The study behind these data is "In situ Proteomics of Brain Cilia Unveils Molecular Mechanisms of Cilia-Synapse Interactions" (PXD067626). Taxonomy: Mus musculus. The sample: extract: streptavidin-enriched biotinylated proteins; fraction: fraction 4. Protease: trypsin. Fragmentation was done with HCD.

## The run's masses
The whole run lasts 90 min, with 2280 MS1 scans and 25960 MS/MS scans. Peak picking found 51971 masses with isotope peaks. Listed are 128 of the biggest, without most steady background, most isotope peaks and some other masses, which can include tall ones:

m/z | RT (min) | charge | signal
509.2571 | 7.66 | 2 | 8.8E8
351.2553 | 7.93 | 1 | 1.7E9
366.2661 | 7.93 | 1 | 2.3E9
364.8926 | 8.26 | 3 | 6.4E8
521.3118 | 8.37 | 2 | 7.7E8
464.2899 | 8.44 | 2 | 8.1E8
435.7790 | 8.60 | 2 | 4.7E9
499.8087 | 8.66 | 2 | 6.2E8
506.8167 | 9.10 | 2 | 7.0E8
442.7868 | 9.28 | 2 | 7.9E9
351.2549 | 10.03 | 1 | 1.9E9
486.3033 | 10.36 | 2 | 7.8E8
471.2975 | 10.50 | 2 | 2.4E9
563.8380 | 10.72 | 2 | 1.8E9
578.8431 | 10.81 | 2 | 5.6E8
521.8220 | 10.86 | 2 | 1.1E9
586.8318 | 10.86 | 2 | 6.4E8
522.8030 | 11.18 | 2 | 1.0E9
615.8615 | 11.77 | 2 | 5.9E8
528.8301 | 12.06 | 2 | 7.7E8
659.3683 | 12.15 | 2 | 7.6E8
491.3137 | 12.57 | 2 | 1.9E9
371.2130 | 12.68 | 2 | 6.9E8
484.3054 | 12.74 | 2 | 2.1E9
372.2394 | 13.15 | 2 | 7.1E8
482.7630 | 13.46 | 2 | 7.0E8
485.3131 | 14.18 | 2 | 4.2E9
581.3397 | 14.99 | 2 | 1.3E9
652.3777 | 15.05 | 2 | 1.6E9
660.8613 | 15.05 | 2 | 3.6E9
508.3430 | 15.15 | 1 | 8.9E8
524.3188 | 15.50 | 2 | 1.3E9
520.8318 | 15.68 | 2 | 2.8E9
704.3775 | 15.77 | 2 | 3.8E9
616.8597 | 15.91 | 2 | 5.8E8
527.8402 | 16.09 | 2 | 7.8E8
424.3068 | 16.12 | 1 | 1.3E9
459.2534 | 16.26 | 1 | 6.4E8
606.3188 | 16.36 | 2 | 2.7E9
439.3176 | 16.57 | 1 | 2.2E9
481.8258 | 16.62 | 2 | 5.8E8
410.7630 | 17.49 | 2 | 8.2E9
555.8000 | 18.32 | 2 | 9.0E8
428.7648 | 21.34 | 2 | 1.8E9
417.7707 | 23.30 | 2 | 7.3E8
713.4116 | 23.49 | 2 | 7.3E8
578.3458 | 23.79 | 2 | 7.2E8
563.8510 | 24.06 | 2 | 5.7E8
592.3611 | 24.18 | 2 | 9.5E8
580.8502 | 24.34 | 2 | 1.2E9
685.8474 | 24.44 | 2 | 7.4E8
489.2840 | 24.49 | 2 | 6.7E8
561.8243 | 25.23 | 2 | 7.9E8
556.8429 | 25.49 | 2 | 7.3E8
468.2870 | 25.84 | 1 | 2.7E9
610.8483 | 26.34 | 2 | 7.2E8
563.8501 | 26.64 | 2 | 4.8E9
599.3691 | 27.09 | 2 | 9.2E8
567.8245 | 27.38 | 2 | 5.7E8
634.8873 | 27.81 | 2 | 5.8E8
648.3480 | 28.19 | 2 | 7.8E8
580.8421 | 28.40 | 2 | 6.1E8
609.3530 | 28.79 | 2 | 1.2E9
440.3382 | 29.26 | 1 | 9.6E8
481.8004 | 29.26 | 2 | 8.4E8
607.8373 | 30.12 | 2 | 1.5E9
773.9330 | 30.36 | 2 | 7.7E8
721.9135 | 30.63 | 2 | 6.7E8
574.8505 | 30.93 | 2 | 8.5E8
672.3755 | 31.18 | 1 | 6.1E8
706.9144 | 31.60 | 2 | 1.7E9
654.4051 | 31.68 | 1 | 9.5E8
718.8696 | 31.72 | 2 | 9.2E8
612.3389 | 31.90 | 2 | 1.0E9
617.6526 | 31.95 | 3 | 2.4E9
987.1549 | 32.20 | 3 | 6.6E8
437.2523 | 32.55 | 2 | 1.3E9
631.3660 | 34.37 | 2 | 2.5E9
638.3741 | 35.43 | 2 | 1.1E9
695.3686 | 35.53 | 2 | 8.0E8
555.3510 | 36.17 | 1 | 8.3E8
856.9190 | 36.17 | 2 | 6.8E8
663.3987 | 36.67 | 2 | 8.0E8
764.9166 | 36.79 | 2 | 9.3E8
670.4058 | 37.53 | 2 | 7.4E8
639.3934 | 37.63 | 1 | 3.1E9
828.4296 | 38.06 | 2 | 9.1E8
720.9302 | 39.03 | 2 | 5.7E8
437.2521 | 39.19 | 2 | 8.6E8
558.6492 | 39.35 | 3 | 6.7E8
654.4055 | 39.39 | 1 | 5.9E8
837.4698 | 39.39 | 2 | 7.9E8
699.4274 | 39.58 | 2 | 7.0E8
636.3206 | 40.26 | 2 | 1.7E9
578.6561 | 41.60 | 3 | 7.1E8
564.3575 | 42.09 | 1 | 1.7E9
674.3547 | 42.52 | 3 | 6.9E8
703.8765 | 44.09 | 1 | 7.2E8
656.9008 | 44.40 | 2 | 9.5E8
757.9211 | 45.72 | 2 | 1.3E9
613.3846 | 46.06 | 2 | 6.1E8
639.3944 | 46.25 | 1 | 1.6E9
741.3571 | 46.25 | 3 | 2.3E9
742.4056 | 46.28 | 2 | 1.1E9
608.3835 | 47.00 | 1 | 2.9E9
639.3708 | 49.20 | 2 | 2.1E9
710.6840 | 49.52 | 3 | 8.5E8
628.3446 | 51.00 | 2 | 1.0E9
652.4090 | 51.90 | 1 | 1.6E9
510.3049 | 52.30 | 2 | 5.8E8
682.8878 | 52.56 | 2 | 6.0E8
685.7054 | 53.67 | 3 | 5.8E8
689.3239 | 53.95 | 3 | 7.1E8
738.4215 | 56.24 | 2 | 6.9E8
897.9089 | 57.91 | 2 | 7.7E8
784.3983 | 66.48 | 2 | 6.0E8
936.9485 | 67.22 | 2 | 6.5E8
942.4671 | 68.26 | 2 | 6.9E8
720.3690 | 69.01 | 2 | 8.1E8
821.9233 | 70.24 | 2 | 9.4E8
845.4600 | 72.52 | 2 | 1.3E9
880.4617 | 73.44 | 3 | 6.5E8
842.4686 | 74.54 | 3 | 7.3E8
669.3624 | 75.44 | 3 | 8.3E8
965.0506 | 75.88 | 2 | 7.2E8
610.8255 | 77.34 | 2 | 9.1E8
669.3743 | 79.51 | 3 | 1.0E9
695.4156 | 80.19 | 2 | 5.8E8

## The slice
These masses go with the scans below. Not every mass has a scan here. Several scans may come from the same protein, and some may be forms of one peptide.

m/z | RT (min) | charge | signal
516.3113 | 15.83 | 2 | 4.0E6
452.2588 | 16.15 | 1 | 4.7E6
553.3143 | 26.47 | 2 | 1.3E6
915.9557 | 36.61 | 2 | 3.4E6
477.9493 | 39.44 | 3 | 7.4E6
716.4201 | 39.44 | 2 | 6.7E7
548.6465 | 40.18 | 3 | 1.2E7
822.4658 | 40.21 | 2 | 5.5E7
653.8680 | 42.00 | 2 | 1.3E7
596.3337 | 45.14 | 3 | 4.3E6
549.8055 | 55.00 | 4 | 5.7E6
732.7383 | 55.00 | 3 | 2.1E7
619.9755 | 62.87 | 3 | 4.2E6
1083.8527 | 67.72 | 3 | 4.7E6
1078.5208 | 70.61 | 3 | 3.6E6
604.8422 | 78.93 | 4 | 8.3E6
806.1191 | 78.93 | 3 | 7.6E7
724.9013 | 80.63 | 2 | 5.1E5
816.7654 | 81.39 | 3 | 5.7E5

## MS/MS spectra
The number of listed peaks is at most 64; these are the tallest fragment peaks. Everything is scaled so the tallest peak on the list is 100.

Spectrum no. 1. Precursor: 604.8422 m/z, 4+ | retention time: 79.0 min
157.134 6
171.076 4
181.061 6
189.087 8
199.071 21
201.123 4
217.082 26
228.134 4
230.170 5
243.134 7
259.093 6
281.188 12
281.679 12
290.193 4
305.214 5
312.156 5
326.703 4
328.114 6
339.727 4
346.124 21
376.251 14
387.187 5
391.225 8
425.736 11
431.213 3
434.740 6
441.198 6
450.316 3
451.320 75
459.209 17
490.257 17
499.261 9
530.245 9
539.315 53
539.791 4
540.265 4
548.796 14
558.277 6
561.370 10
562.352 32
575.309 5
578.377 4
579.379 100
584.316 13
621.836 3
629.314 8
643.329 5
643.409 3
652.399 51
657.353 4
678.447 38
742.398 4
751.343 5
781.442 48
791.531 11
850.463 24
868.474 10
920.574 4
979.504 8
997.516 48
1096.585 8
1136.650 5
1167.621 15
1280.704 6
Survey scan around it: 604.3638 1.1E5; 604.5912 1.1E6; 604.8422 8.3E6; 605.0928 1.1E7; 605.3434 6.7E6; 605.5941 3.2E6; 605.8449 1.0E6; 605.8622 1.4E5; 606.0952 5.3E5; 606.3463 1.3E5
Peak assignments: {"189.087": "ES-CO internal", "199.071": "ES-H2O internal", "201.123": "IS internal", "217.082": "ES internal", "228.134": "VQ internal", "243.134": "LE internal", "259.093": "EE internal", "281.679": "y2-NH3^2", "290.193": "y2^2", "305.214": "cleaved tag", "328.114": "ESE-H2O internal", "339.727": "y3^2", "346.124": "ESE internal", "376.251": "b1", "387.187": "SEVA internal", "451.320": "y1", "459.209": "LESE internal", "539.315": "b2", "561.370": "y2-H2O", "562.352": "y2-NH3", "579.379": "y2", "652.399": "b3", "678.447": "y3", "781.442": "b4", "791.531": "y4", "850.463": "b5-H2O", "868.474": "b5", "920.574": "y5", "979.504": "b6-H2O", "997.516": "b6", "1096.585": "b7", "1136.650": "y7", "1167.621": "b8", "1280.704": "b9"}
Sequence: [+304.2071]-AYLESEVAISEELVQK[+304.2071]
Reliability: confident, 99%

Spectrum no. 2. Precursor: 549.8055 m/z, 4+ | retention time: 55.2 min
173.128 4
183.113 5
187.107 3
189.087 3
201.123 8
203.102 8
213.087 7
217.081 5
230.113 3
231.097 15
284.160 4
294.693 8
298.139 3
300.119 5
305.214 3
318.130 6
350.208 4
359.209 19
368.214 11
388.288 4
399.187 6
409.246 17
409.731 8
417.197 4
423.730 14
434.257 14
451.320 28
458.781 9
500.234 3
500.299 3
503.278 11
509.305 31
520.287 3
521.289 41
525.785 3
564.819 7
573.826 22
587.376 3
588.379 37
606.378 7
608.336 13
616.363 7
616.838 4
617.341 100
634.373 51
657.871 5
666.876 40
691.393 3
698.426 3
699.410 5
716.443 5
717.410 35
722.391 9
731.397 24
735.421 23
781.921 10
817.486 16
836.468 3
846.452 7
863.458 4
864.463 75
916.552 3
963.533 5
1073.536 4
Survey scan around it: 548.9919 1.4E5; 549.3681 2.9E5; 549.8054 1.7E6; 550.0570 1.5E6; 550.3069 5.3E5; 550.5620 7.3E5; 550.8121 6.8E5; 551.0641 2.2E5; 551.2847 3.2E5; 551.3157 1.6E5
Peak assignments: {"173.128": "SL-CO internal", "183.113": "SL-H2O internal", "187.107": "VS internal", "189.087": "SE-CO internal", "201.123": "SL internal", "203.102": "TE-CO internal", "213.087": "TE-H2O internal", "217.081": "SE internal", "230.113": "TQ internal", "231.097": "TE internal", "294.693": "y2^2", "300.119": "SET-H2O internal", "305.214": "cleaved tag", "318.130": "SET internal", "350.208": "y3-NH3^2", "409.246": "y4^2", "417.197": "TEVS internal", "434.257": "b1", "451.320": "y1", "458.781": "y5^2", "500.299": "y6-H2O^2", "503.278": "b2-H2O", "509.305": "y6^2", "521.289": "b2", "564.819": "y7-H2O^2", "573.826": "y7^2", "588.379": "y2", "606.378": "a3", "608.336": "y8-H2O^2", "616.363": "b3-H2O", "617.341": "y8^2", "634.373": "b3", "657.871": "y9-H2O^2", "666.876": "y9^2", "698.426": "y3-H2O", "699.410": "y3-NH3", "716.443": "y3", "717.410": "b4-H2O", "722.391": "y10-H2O^2", "731.397": "y10^2", "735.421": "b4", "781.921": "y11^2", "817.486": "y4", "836.468": "a5", "846.452": "b5-H2O", "864.463": "b5", "916.552": "y5", "963.533": "b6"}
Sequence: [+304.2071]-ESLTEVSETVTQHK[+304.2071]
Reliability: confident, 99%

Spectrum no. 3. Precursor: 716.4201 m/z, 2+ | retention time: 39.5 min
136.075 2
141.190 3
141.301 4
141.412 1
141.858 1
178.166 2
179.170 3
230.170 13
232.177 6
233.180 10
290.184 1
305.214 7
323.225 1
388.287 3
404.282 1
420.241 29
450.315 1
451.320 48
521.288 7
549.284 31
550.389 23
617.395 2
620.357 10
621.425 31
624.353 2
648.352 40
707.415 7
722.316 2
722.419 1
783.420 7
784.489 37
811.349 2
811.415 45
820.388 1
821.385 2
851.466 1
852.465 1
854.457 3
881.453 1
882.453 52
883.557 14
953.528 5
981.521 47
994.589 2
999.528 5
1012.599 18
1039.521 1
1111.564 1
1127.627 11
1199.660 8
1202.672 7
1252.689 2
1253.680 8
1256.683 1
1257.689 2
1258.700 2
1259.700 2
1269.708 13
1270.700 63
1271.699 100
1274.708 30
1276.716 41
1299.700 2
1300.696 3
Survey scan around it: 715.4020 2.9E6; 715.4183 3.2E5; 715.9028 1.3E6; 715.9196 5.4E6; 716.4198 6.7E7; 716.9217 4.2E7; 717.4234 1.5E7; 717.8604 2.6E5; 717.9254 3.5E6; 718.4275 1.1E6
Peak assignments: {"136.075": "immonium Y", "305.214": "cleaved tag", "420.241": "b1", "451.320": "y1", "521.288": "a2", "549.284": "b2", "550.389": "y2", "620.357": "a3", "621.425": "y3", "648.352": "b3", "707.415": "precursor-H2O^2", "783.420": "a4", "784.489": "y4", "811.415": "b4", "854.457": "a5", "882.453": "b5", "883.557": "y5", "953.528": "a6", "981.521": "b6", "994.589": "y6-H2O", "1012.599": "y6"}
Sequence: [+304.2071]-DEVYAVK[+304.2071]
Reliability: confident, 99%

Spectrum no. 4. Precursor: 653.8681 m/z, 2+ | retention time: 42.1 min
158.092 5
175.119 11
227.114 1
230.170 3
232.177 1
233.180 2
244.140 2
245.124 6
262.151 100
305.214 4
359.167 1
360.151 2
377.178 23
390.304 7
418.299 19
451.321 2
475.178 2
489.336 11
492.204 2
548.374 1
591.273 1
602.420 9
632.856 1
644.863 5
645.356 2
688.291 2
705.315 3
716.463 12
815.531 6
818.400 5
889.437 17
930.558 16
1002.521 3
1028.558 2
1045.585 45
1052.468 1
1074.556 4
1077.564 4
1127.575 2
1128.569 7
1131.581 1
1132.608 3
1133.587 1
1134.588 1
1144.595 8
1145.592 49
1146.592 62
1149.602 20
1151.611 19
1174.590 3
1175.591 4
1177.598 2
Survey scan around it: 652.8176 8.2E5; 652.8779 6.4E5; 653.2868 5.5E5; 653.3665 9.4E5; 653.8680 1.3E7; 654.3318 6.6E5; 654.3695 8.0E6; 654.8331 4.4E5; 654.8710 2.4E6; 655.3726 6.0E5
Peak assignments: {"158.092": "y1-NH3", "175.119": "y1", "244.140": "y2-H2O", "245.124": "y2-NH3", "262.151": "y2", "305.214": "cleaved tag", "359.167": "y3-H2O", "360.151": "y3-NH3", "377.178": "y3", "390.304": "a1", "418.299": "b1", "475.178": "y4-NH3", "489.336": "b2", "492.204": "y4", "591.273": "y5", "602.420": "b3", "644.863": "precursor-H2O^2", "645.356": "precursor-NH3^2", "688.291": "y6-NH3", "705.315": "y6", "716.463": "b4", "815.531": "b5", "818.400": "y7", "889.437": "y8", "930.558": "b6", "1028.558": "b7-NH3", "1045.585": "b7", "1132.608": "b8"}
Sequence: [+304.2071]-IALNVDDSR
Reliability: confident, 99%

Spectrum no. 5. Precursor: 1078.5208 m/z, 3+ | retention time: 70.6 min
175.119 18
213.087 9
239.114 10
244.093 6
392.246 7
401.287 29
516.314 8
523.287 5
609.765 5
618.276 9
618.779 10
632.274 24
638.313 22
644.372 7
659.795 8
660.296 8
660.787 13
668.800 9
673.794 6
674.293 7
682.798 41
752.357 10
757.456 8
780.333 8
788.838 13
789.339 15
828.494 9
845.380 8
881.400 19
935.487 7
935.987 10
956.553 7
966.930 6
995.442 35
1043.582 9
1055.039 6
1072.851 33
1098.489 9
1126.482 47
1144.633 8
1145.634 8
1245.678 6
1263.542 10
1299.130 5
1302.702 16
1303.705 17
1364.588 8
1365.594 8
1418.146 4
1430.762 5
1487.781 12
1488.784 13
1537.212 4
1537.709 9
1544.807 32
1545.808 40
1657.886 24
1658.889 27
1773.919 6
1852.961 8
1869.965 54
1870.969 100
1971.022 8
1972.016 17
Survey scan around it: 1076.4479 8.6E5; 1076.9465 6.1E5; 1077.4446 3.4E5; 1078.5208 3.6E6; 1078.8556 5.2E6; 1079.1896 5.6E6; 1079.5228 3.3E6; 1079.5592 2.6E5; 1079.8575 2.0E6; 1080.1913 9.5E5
Peak assignments: {"175.119": "y1", "213.087": "PD internal", "239.114": "HT internal", "244.093": "NE internal", "392.246": "b1", "401.287": "y3", "516.314": "y4", "523.287": "b2", "632.274": "b8^2", "638.313": "b3", "644.372": "y5", "673.794": "b9-H2O^2", "674.293": "b9-H2O^2+i", "682.798": "b9^2", "752.357": "b4", "757.456": "y6", "788.838": "b11^2", "789.339": "b11^2+i", "828.494": "y7", "845.380": "b12^2", "881.400": "b5", "935.487": "y18^2", "935.987": "y18^2+i", "956.553": "y8", "995.442": "b6", "1043.582": "y9", "1072.851": "precursor-NH3^3", "1098.489": "a7", "1126.482": "b7", "1144.633": "y10", "1145.634": "y10+i", "1245.678": "y11", "1263.542": "b8", "1302.702": "y12", "1303.705": "y12+i", "1364.588": "b9", "1365.594": "b9+i", "1430.762": "y13", "1487.781": "y14", "1488.784": "y14+i", "1544.807": "y15", "1545.808": "y15+i", "1657.886": "y16", "1658.889": "y16+i", "1869.965": "y18", "1870.969": "y18+i", "1971.022": "y19", "1972.016": "y19+i"}
Sequence: [+304.2071]-SMDNENMHTPDIGGQGTTSQAIQDIIR
Reliability: confident, 99%

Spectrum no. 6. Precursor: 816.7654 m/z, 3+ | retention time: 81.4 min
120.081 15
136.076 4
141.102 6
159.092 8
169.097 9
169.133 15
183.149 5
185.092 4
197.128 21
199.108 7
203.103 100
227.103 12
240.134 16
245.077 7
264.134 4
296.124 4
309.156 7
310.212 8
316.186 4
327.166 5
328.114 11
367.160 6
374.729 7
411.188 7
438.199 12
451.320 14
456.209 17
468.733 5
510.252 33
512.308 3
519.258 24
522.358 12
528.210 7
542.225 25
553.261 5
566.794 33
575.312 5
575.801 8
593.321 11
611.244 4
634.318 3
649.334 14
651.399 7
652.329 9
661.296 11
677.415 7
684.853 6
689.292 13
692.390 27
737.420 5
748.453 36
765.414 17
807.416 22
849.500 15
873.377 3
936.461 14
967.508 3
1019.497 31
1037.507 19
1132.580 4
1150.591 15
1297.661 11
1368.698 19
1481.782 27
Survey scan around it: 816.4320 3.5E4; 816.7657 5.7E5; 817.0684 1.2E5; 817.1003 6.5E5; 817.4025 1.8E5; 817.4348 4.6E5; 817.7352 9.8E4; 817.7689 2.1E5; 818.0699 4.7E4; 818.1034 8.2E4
Peak assignments: {"120.081": "immonium F", "185.092": "y2-H2O", "203.103": "y2", "240.134": "PAA internal", "310.212": "PVI internal", "316.186": "y3", "327.166": "PAAS internal", "456.209": "PAASE internal", "512.308": "y5", "553.261": "PAASEP internal", "575.312": "b4-H2O", "593.321": "b4", "692.390": "b5", "807.416": "b6", "936.461": "b7", "967.508": "y10", "1019.497": "b8-H2O", "1037.507": "b8", "1132.580": "b9-H2O", "1150.591": "b9", "1297.661": "b10", "1368.698": "b11", "1481.782": "b12"}
Sequence: [+304.2071]-GSGSVDETLFALPAASEPVIPS
Reliability: confident, 99%

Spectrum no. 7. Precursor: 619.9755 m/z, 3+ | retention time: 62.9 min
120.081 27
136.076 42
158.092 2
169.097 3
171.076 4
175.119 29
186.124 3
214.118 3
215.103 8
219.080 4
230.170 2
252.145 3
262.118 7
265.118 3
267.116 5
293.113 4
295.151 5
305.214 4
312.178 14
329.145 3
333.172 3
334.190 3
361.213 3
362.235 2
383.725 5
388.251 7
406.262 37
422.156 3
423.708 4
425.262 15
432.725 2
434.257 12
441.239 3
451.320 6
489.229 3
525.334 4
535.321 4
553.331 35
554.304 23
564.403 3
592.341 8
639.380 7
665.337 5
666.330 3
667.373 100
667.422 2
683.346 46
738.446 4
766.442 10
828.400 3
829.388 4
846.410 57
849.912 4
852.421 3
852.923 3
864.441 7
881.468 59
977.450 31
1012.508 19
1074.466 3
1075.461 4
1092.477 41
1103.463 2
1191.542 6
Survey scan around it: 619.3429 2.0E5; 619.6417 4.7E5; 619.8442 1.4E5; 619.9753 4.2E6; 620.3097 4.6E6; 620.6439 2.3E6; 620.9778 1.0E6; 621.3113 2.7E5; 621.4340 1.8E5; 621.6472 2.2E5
Peak assignments: {"120.081": "immonium F", "136.076": "immonium Y", "158.092": "y1-NH3", "175.119": "y1", "186.124": "NV-CO internal", "214.118": "NV internal", "215.103": "VD internal", "262.118": "FN internal", "265.118": "YE-CO internal", "293.113": "YE internal", "295.151": "y2-NH3", "305.214": "cleaved tag", "312.178": "y2", "329.145": "NVD internal", "333.172": "y5-H2O^2", "406.262": "b1", "422.156": "YEE internal", "423.708": "y6^2", "425.262": "y3", "489.229": "y7^2", "525.334": "a2", "535.321": "b2-H2O", "553.331": "b2", "554.304": "y4", "639.380": "a3", "665.337": "y5-H2O", "667.373": "b3", "683.346": "y5", "738.446": "a4", "766.442": "b4", "828.400": "y6-H2O", "829.388": "y6-NH3", "846.410": "y6", "864.441": "b5-NH3", "881.468": "b5", "977.450": "y7", "1012.508": "b6", "1074.466": "y8-H2O", "1075.461": "y8-H2O+i", "1092.477": "y8", "1191.542": "y9"}
Sequence: [+304.2071]-TFNVDMYEEIHR
Reliability: confident, 99%

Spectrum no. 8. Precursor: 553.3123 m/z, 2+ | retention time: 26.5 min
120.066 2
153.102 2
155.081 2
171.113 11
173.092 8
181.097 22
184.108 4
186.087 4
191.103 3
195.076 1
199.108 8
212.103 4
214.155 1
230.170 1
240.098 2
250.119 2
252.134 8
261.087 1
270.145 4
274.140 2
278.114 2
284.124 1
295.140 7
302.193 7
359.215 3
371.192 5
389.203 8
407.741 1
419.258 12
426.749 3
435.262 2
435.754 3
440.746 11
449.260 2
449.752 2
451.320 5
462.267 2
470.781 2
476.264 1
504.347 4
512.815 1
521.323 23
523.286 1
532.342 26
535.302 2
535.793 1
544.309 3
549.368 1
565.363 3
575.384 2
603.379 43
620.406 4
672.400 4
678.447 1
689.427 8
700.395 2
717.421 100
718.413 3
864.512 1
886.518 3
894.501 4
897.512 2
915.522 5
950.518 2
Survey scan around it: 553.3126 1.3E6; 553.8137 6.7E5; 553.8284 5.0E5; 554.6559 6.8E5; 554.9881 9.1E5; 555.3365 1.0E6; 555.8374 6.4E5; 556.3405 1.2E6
Peak assignments: {"120.066": "y1", "171.113": "PT-CO internal", "173.092": "y2-H2O", "181.097": "PT-H2O internal", "184.108": "NP-CO internal", "186.087": "AN internal", "191.103": "y2", "199.108": "PT internal", "212.103": "NP internal", "252.134": "PTA-H2O internal", "270.145": "PTA internal", "274.140": "y3-H2O", "371.192": "y4-H2O", "389.203": "y4", "419.258": "b1", "504.347": "a2", "532.342": "b2", "544.309": "precursor-H2O^2", "575.384": "a3", "603.379": "b3", "689.427": "a4", "700.395": "b4-NH3", "717.421": "b4", "897.512": "b6-H2O", "915.522": "b6"}
Sequence: [+304.2071]-NIANPTAT
Reliability: confident, 99%

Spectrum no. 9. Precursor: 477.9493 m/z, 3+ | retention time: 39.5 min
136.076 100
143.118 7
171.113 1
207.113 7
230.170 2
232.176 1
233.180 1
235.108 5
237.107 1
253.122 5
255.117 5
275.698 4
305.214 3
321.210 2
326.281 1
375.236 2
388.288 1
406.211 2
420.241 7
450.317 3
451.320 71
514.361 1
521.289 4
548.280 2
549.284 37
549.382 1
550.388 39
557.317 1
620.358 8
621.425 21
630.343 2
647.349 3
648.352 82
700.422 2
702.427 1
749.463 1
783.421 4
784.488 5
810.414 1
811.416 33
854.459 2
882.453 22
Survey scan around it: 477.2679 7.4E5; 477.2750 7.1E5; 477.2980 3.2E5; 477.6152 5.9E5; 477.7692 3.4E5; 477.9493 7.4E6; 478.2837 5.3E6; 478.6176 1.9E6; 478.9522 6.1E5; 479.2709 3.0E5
Same neutral mass as scan 3, in a different charge state and at about the same time. Shared peaks include that scan's b2, b3, b4, b5, y1, y2, y3 and y4.
Peak assignments: {"136.076": "immonium Y", "143.118": "AV-CO internal", "171.113": "AV internal", "207.113": "YA-CO internal", "235.108": "YA internal", "275.698": "y2^2", "305.214": "cleaved tag", "420.241": "b1", "451.320": "y1", "521.289": "a2", "549.284": "b2", "550.388": "y2", "620.358": "a3", "621.425": "y3", "630.343": "b3-H2O", "648.352": "b3", "783.421": "a4", "784.488": "y4", "811.416": "b4", "854.459": "a5", "882.453": "b5"}
Sequence: [+304.2071]-DEVYAVK[+304.2071]
Reliability: confident, 99%

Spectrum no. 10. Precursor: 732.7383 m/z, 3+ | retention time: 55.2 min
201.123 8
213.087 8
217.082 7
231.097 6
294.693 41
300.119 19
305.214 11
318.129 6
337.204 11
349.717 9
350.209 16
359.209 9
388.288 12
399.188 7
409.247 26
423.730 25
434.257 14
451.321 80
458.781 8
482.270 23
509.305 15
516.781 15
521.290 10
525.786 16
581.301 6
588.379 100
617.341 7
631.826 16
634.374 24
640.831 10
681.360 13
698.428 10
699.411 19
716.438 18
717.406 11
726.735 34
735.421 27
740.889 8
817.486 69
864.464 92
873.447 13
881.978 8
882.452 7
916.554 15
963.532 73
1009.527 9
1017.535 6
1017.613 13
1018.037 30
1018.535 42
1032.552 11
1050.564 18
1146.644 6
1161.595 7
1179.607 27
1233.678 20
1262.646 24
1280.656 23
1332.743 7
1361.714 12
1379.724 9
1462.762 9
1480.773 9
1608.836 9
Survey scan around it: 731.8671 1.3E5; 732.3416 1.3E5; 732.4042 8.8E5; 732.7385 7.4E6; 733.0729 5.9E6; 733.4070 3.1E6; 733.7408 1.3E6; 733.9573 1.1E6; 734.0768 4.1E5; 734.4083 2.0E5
The same neutral mass as scan 2, at another charge and at about the same time. The peaks in common include scan 2's y2^2, y3, y4, y4^2, y5, y5^2, y6^2 and y8^2.
Peak assignments: {"201.123": "SL internal", "213.087": "TE-H2O internal", "217.082": "SE internal", "231.097": "TE internal", "294.693": "y2^2", "300.119": "SET-H2O internal", "305.214": "cleaved tag", "318.129": "SET internal", "350.209": "y3-NH3^2", "409.247": "y4^2", "434.257": "b1", "451.321": "y1", "458.781": "y5^2", "509.305": "y6^2", "521.290": "b2", "588.379": "y2", "617.341": "y8^2", "634.374": "b3", "698.428": "y3-H2O", "699.411": "y3-NH3", "716.438": "y3", "717.406": "b4-H2O", "726.735": "precursor-H2O^3", "735.421": "b4", "817.486": "y4", "864.464": "b5", "873.447": "b13^2", "881.978": "y13^2", "916.554": "y5", "963.532": "b6", "1032.552": "b7-H2O", "1050.564": "b7", "1146.644": "y7", "1161.595": "b8-H2O", "1179.607": "b8", "1233.678": "y8", "1262.646": "b9-H2O", "1280.656": "b9", "1332.743": "y9", "1361.714": "b10-H2O", "1379.724": "b10", "1462.762": "b11-H2O", "1480.773": "b11", "1608.836": "b12"}
Sequence: [+304.2071]-ESLTEVSETVTQHK[+304.2071]
Reliability: confident, 99%

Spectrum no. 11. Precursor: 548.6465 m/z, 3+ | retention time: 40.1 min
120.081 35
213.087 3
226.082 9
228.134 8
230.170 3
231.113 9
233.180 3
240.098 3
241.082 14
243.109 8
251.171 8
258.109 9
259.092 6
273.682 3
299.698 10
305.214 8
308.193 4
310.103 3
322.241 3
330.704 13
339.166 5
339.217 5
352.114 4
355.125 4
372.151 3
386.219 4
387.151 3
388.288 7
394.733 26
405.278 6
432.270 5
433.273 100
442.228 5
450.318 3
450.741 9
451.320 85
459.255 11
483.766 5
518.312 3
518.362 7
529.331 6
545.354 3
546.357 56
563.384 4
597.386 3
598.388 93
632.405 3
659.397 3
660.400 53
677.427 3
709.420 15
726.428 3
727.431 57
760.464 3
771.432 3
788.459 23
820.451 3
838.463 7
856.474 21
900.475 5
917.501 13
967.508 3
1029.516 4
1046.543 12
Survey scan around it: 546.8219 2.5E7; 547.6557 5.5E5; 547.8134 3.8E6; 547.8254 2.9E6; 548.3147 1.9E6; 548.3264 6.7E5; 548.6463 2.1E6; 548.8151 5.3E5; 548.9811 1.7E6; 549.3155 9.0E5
Peak assignments: {"120.081": "immonium F", "228.134": "IN internal", "240.098": "QE-H2O internal", "241.082": "EE-H2O internal", "243.109": "NQ internal", "258.109": "QE internal", "259.092": "EE internal", "299.698": "y2^2", "305.214": "cleaved tag", "372.151": "NQE internal", "387.151": "QEE internal", "405.278": "a1", "433.273": "b1", "451.320": "y1", "483.766": "y5-H2O^2", "518.362": "a2", "529.331": "b2-NH3", "546.357": "b2", "598.388": "y2", "632.405": "a3", "660.400": "b3", "709.420": "y3-H2O", "727.431": "y3", "760.464": "a4", "771.432": "b4-NH3", "788.459": "b4", "838.463": "y4-H2O", "856.474": "y4", "900.475": "b5-NH3", "917.501": "b5", "967.508": "y5-NH3", "1029.516": "b6-NH3", "1046.543": "b6"}
Sequence: [+304.2071]-QINQEEFK[+304.2071]
Reliability: confident, 99%

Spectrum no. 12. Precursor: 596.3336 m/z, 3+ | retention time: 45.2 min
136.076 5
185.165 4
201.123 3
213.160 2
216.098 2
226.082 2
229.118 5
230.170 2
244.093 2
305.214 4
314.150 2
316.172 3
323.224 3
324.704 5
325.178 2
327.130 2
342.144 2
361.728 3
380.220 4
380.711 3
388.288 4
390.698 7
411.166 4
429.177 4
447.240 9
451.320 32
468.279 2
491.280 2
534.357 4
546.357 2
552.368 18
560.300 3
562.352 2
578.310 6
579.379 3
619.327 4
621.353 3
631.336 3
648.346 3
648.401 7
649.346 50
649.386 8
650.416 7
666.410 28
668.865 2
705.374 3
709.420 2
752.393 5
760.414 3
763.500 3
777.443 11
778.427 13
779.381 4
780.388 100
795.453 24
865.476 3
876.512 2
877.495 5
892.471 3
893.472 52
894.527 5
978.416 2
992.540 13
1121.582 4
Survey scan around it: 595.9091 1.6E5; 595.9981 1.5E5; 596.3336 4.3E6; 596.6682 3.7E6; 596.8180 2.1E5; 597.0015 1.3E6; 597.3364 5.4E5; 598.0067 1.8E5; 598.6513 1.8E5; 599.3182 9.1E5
Peak assignments: {"185.165": "LV-CO internal", "201.123": "VE-CO internal", "213.160": "LV internal", "216.098": "NT internal", "226.082": "EN-H2O internal", "229.118": "VE internal", "244.093": "EN internal", "305.214": "cleaved tag", "316.172": "AML internal", "324.704": "y3-H2O^2", "451.320": "y1", "491.280": "b2", "534.357": "y2-H2O", "552.368": "y2", "560.300": "b3-H2O", "578.310": "b3", "621.353": "a4", "631.336": "b4-H2O", "648.401": "y3-H2O", "649.346": "b4", "649.386": "y3-NH3", "666.410": "y3", "752.393": "a5", "777.443": "y4-H2O", "778.427": "y4-NH3", "780.388": "b5", "795.453": "y4", "865.476": "a6", "876.512": "y5-H2O", "877.495": "y5-NH3", "893.472": "b6", "894.527": "y5", "992.540": "b7", "1121.582": "b8"}
Sequence: [+304.2071]-GESAMLVENTK[+304.2071]
Reliability: confident, 99%

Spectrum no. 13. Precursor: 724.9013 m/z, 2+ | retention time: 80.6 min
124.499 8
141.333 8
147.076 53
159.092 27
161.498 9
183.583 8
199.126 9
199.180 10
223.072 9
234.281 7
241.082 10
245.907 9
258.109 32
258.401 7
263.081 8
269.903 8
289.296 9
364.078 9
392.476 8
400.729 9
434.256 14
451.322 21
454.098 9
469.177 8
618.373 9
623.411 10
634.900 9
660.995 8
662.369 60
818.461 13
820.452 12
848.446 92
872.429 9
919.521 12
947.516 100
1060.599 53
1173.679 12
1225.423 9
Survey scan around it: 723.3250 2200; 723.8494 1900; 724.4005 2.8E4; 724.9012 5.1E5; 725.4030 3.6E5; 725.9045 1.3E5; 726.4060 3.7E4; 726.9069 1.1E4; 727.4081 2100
Peak assignments: {"147.076": "y1", "159.092": "immonium W", "258.109": "y2-H2O", "434.256": "b1", "662.369": "b3", "820.452": "a4", "848.446": "b4", "919.521": "a5", "947.516": "b5", "1060.599": "b6", "1173.679": "b7"}
Sequence: [+304.2071]-EIDWVLLEQ
Reliability: confident, 99%

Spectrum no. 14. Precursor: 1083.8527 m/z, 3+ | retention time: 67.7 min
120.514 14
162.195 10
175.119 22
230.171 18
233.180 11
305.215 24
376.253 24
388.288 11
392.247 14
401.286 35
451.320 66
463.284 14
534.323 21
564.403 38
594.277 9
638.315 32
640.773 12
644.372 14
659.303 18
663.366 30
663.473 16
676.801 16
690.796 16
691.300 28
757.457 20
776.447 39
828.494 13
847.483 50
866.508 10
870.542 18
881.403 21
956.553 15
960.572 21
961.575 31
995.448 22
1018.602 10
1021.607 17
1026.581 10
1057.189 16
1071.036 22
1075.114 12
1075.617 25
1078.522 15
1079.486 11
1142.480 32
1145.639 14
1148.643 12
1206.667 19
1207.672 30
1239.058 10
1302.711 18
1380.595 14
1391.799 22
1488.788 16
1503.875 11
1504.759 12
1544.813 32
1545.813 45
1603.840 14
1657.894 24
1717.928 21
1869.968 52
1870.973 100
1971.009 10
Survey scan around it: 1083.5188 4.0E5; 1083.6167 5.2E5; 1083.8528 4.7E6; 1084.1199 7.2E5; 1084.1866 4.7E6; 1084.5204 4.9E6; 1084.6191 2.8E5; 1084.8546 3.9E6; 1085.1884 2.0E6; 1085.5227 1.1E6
Compared with scan 5, this peptide measures about 16.00 Da heavier. Shared peaks include scan 5's y6, y7, y8, y12, y15, y16, y18 and y19. Shifted by that mass, divided by the ion's charge: that scan's b7 to 1142.480, b9 to 1380.595, b9^2 to 690.796.
Peak assignments: {"175.119": "y1", "305.215": "cleaved tag", "392.247": "b1", "401.286": "y3", "638.315": "b3", "644.372": "y5", "690.796": "b9^2", "757.457": "y6", "828.494": "y7", "881.403": "b5", "956.553": "y8", "995.448": "b6", "1142.480": "b7", "1302.711": "y12", "1380.595": "b9", "1544.813": "y15", "1545.813": "y15+i", "1657.894": "y16", "1869.968": "y18", "1870.973": "y18+i", "1971.009": "y19"}
Sequence: [+304.2071]-SMDNENM[+15.9949]HTPDIGGQGTTSQAIQDIIR
Reliability: confident, 99%

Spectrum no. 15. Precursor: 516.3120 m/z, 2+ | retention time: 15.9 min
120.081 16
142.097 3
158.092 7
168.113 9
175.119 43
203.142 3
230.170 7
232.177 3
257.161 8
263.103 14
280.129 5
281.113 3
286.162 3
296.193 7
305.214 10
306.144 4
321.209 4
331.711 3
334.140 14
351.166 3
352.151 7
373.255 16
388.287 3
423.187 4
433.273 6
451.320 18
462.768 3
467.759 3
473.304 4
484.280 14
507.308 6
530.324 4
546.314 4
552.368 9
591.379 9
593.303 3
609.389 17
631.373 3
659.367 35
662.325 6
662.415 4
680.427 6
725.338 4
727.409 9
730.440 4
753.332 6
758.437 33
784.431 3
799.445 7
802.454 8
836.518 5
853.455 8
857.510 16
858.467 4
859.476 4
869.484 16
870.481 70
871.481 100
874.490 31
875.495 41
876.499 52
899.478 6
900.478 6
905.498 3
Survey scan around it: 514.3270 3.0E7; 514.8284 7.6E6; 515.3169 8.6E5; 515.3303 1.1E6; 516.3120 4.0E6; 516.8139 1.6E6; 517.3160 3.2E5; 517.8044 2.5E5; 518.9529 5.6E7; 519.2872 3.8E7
Peak assignments: {"158.092": "y1-NH3", "175.119": "y1", "257.161": "y2-NH3", "305.214": "cleaved tag", "373.255": "y3", "473.304": "b2", "507.308": "precursor-H2O^2", "530.324": "b3", "631.373": "a4", "659.367": "b4", "730.440": "a5", "758.437": "b5", "857.510": "b6"}
Sequence: [+304.2071]-PAGEVVR
Reliability: probable, 90%

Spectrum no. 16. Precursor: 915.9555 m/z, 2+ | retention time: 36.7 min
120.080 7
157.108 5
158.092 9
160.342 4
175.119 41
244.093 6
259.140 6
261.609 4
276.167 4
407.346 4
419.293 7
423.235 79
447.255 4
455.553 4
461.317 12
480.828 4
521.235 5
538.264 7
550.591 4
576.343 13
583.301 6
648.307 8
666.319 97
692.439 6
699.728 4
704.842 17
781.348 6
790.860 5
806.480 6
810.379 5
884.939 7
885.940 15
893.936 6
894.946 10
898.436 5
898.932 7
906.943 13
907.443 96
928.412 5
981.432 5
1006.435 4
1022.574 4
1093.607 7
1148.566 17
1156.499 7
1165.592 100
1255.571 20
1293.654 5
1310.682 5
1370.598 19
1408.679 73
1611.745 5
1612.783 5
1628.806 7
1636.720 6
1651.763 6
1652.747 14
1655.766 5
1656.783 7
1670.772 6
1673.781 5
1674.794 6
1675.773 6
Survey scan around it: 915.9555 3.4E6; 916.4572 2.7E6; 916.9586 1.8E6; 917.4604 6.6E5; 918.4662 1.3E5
Peak assignments: {"120.080": "immonium F", "157.108": "y1-H2O", "158.092": "y1-NH3", "175.119": "y1", "244.093": "DQ internal", "259.140": "y2-NH3", "276.167": "y2", "423.235": "y3", "461.317": "b1", "521.235": "y4-NH3", "538.264": "y4", "576.343": "b2", "583.301": "b7^2", "648.307": "y5-H2O", "666.319": "y5", "704.842": "b9^2", "781.348": "y6", "906.943": "precursor-H2O^2", "907.443": "precursor-NH3^2", "928.412": "y7", "1148.566": "b7-NH3", "1156.499": "y9", "1165.592": "b7", "1255.571": "y10", "1293.654": "b8", "1370.598": "y11", "1408.679": "b9", "1628.806": "a11", "1656.783": "b11"}
Sequence: [+304.2071]-RDVNNFDQDFTR
Reliability: confident, 99%

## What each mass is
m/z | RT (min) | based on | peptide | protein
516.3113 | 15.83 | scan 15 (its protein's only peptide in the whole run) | [+304.2071]-PAGEVVR | Mlc1 (rests on one peptide)
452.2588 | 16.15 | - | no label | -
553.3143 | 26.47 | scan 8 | [+304.2071]-NIANPTAT | Idh3g
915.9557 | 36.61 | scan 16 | [+304.2071]-RDVNNFDQDFTR | Prkce
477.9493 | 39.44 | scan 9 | [+304.2071]-DEVYAVK[+304.2071] | Prkce
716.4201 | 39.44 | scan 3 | [+304.2071]-DEVYAVK[+304.2071] | Prkce
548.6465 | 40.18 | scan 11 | [+304.2071]-QINQEEFK[+304.2071] | Prkce
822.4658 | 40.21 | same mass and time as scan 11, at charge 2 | [+304.2071]-QINQEEFK[+304.2071] | Prkce
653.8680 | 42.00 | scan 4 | [+304.2071]-IALNVDDSR | Prkce
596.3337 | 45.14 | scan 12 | [+304.2071]-GESAMLVENTK[+304.2071] | Rtn4
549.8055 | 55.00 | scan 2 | [+304.2071]-ESLTEVSETVTQHK[+304.2071] | Rtn4
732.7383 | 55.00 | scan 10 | [+304.2071]-ESLTEVSETVTQHK[+304.2071] | Rtn4
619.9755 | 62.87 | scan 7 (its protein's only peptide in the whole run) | [+304.2071]-TFNVDMYEEIHR | Gps1 (rests on one peptide)
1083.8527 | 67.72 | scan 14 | [+304.2071]-SMDNENM[+15.9949]HTPDIGGQGTTSQAIQDIIR | Idh3g
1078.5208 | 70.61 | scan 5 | [+304.2071]-SMDNENMHTPDIGGQGTTSQAIQDIIR | Idh3g
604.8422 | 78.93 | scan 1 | [+304.2071]-AYLESEVAISEELVQK[+304.2071] | Rtn4
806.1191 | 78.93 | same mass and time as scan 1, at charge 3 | [+304.2071]-AYLESEVAISEELVQK[+304.2071] | Rtn4
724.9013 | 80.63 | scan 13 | [+304.2071]-EIDWVLLEQ | Prkce
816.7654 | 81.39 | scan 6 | [+304.2071]-GSGSVDETLFALPAASEPVIPS | Rtn4

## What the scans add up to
- Scans 1, 2, 6, 10 and 12: 4 peptides of Reticulon-4 (Rtn4, Q99P72). These scans cover residues 164-185, 294-304, 747-760 and 1045-1060 of its 1162 residues.
- Scans 3, 4, 9, 11, 13 and 16: 5 peptides of Protein kinase C epsilon type (Prkce, P16054). These scans cover residues 42-50, 431-437, 670-678, 693-704 and 719-726 of its 737 residues.
- Scans 5, 8 and 14: 2 peptides of Isocitrate dehydrogenase [NAD] subunit gamma 1, mitochondrial (Idh3g, P70404). These scans cover residues 321-328 and 355-381 of its 393 residues.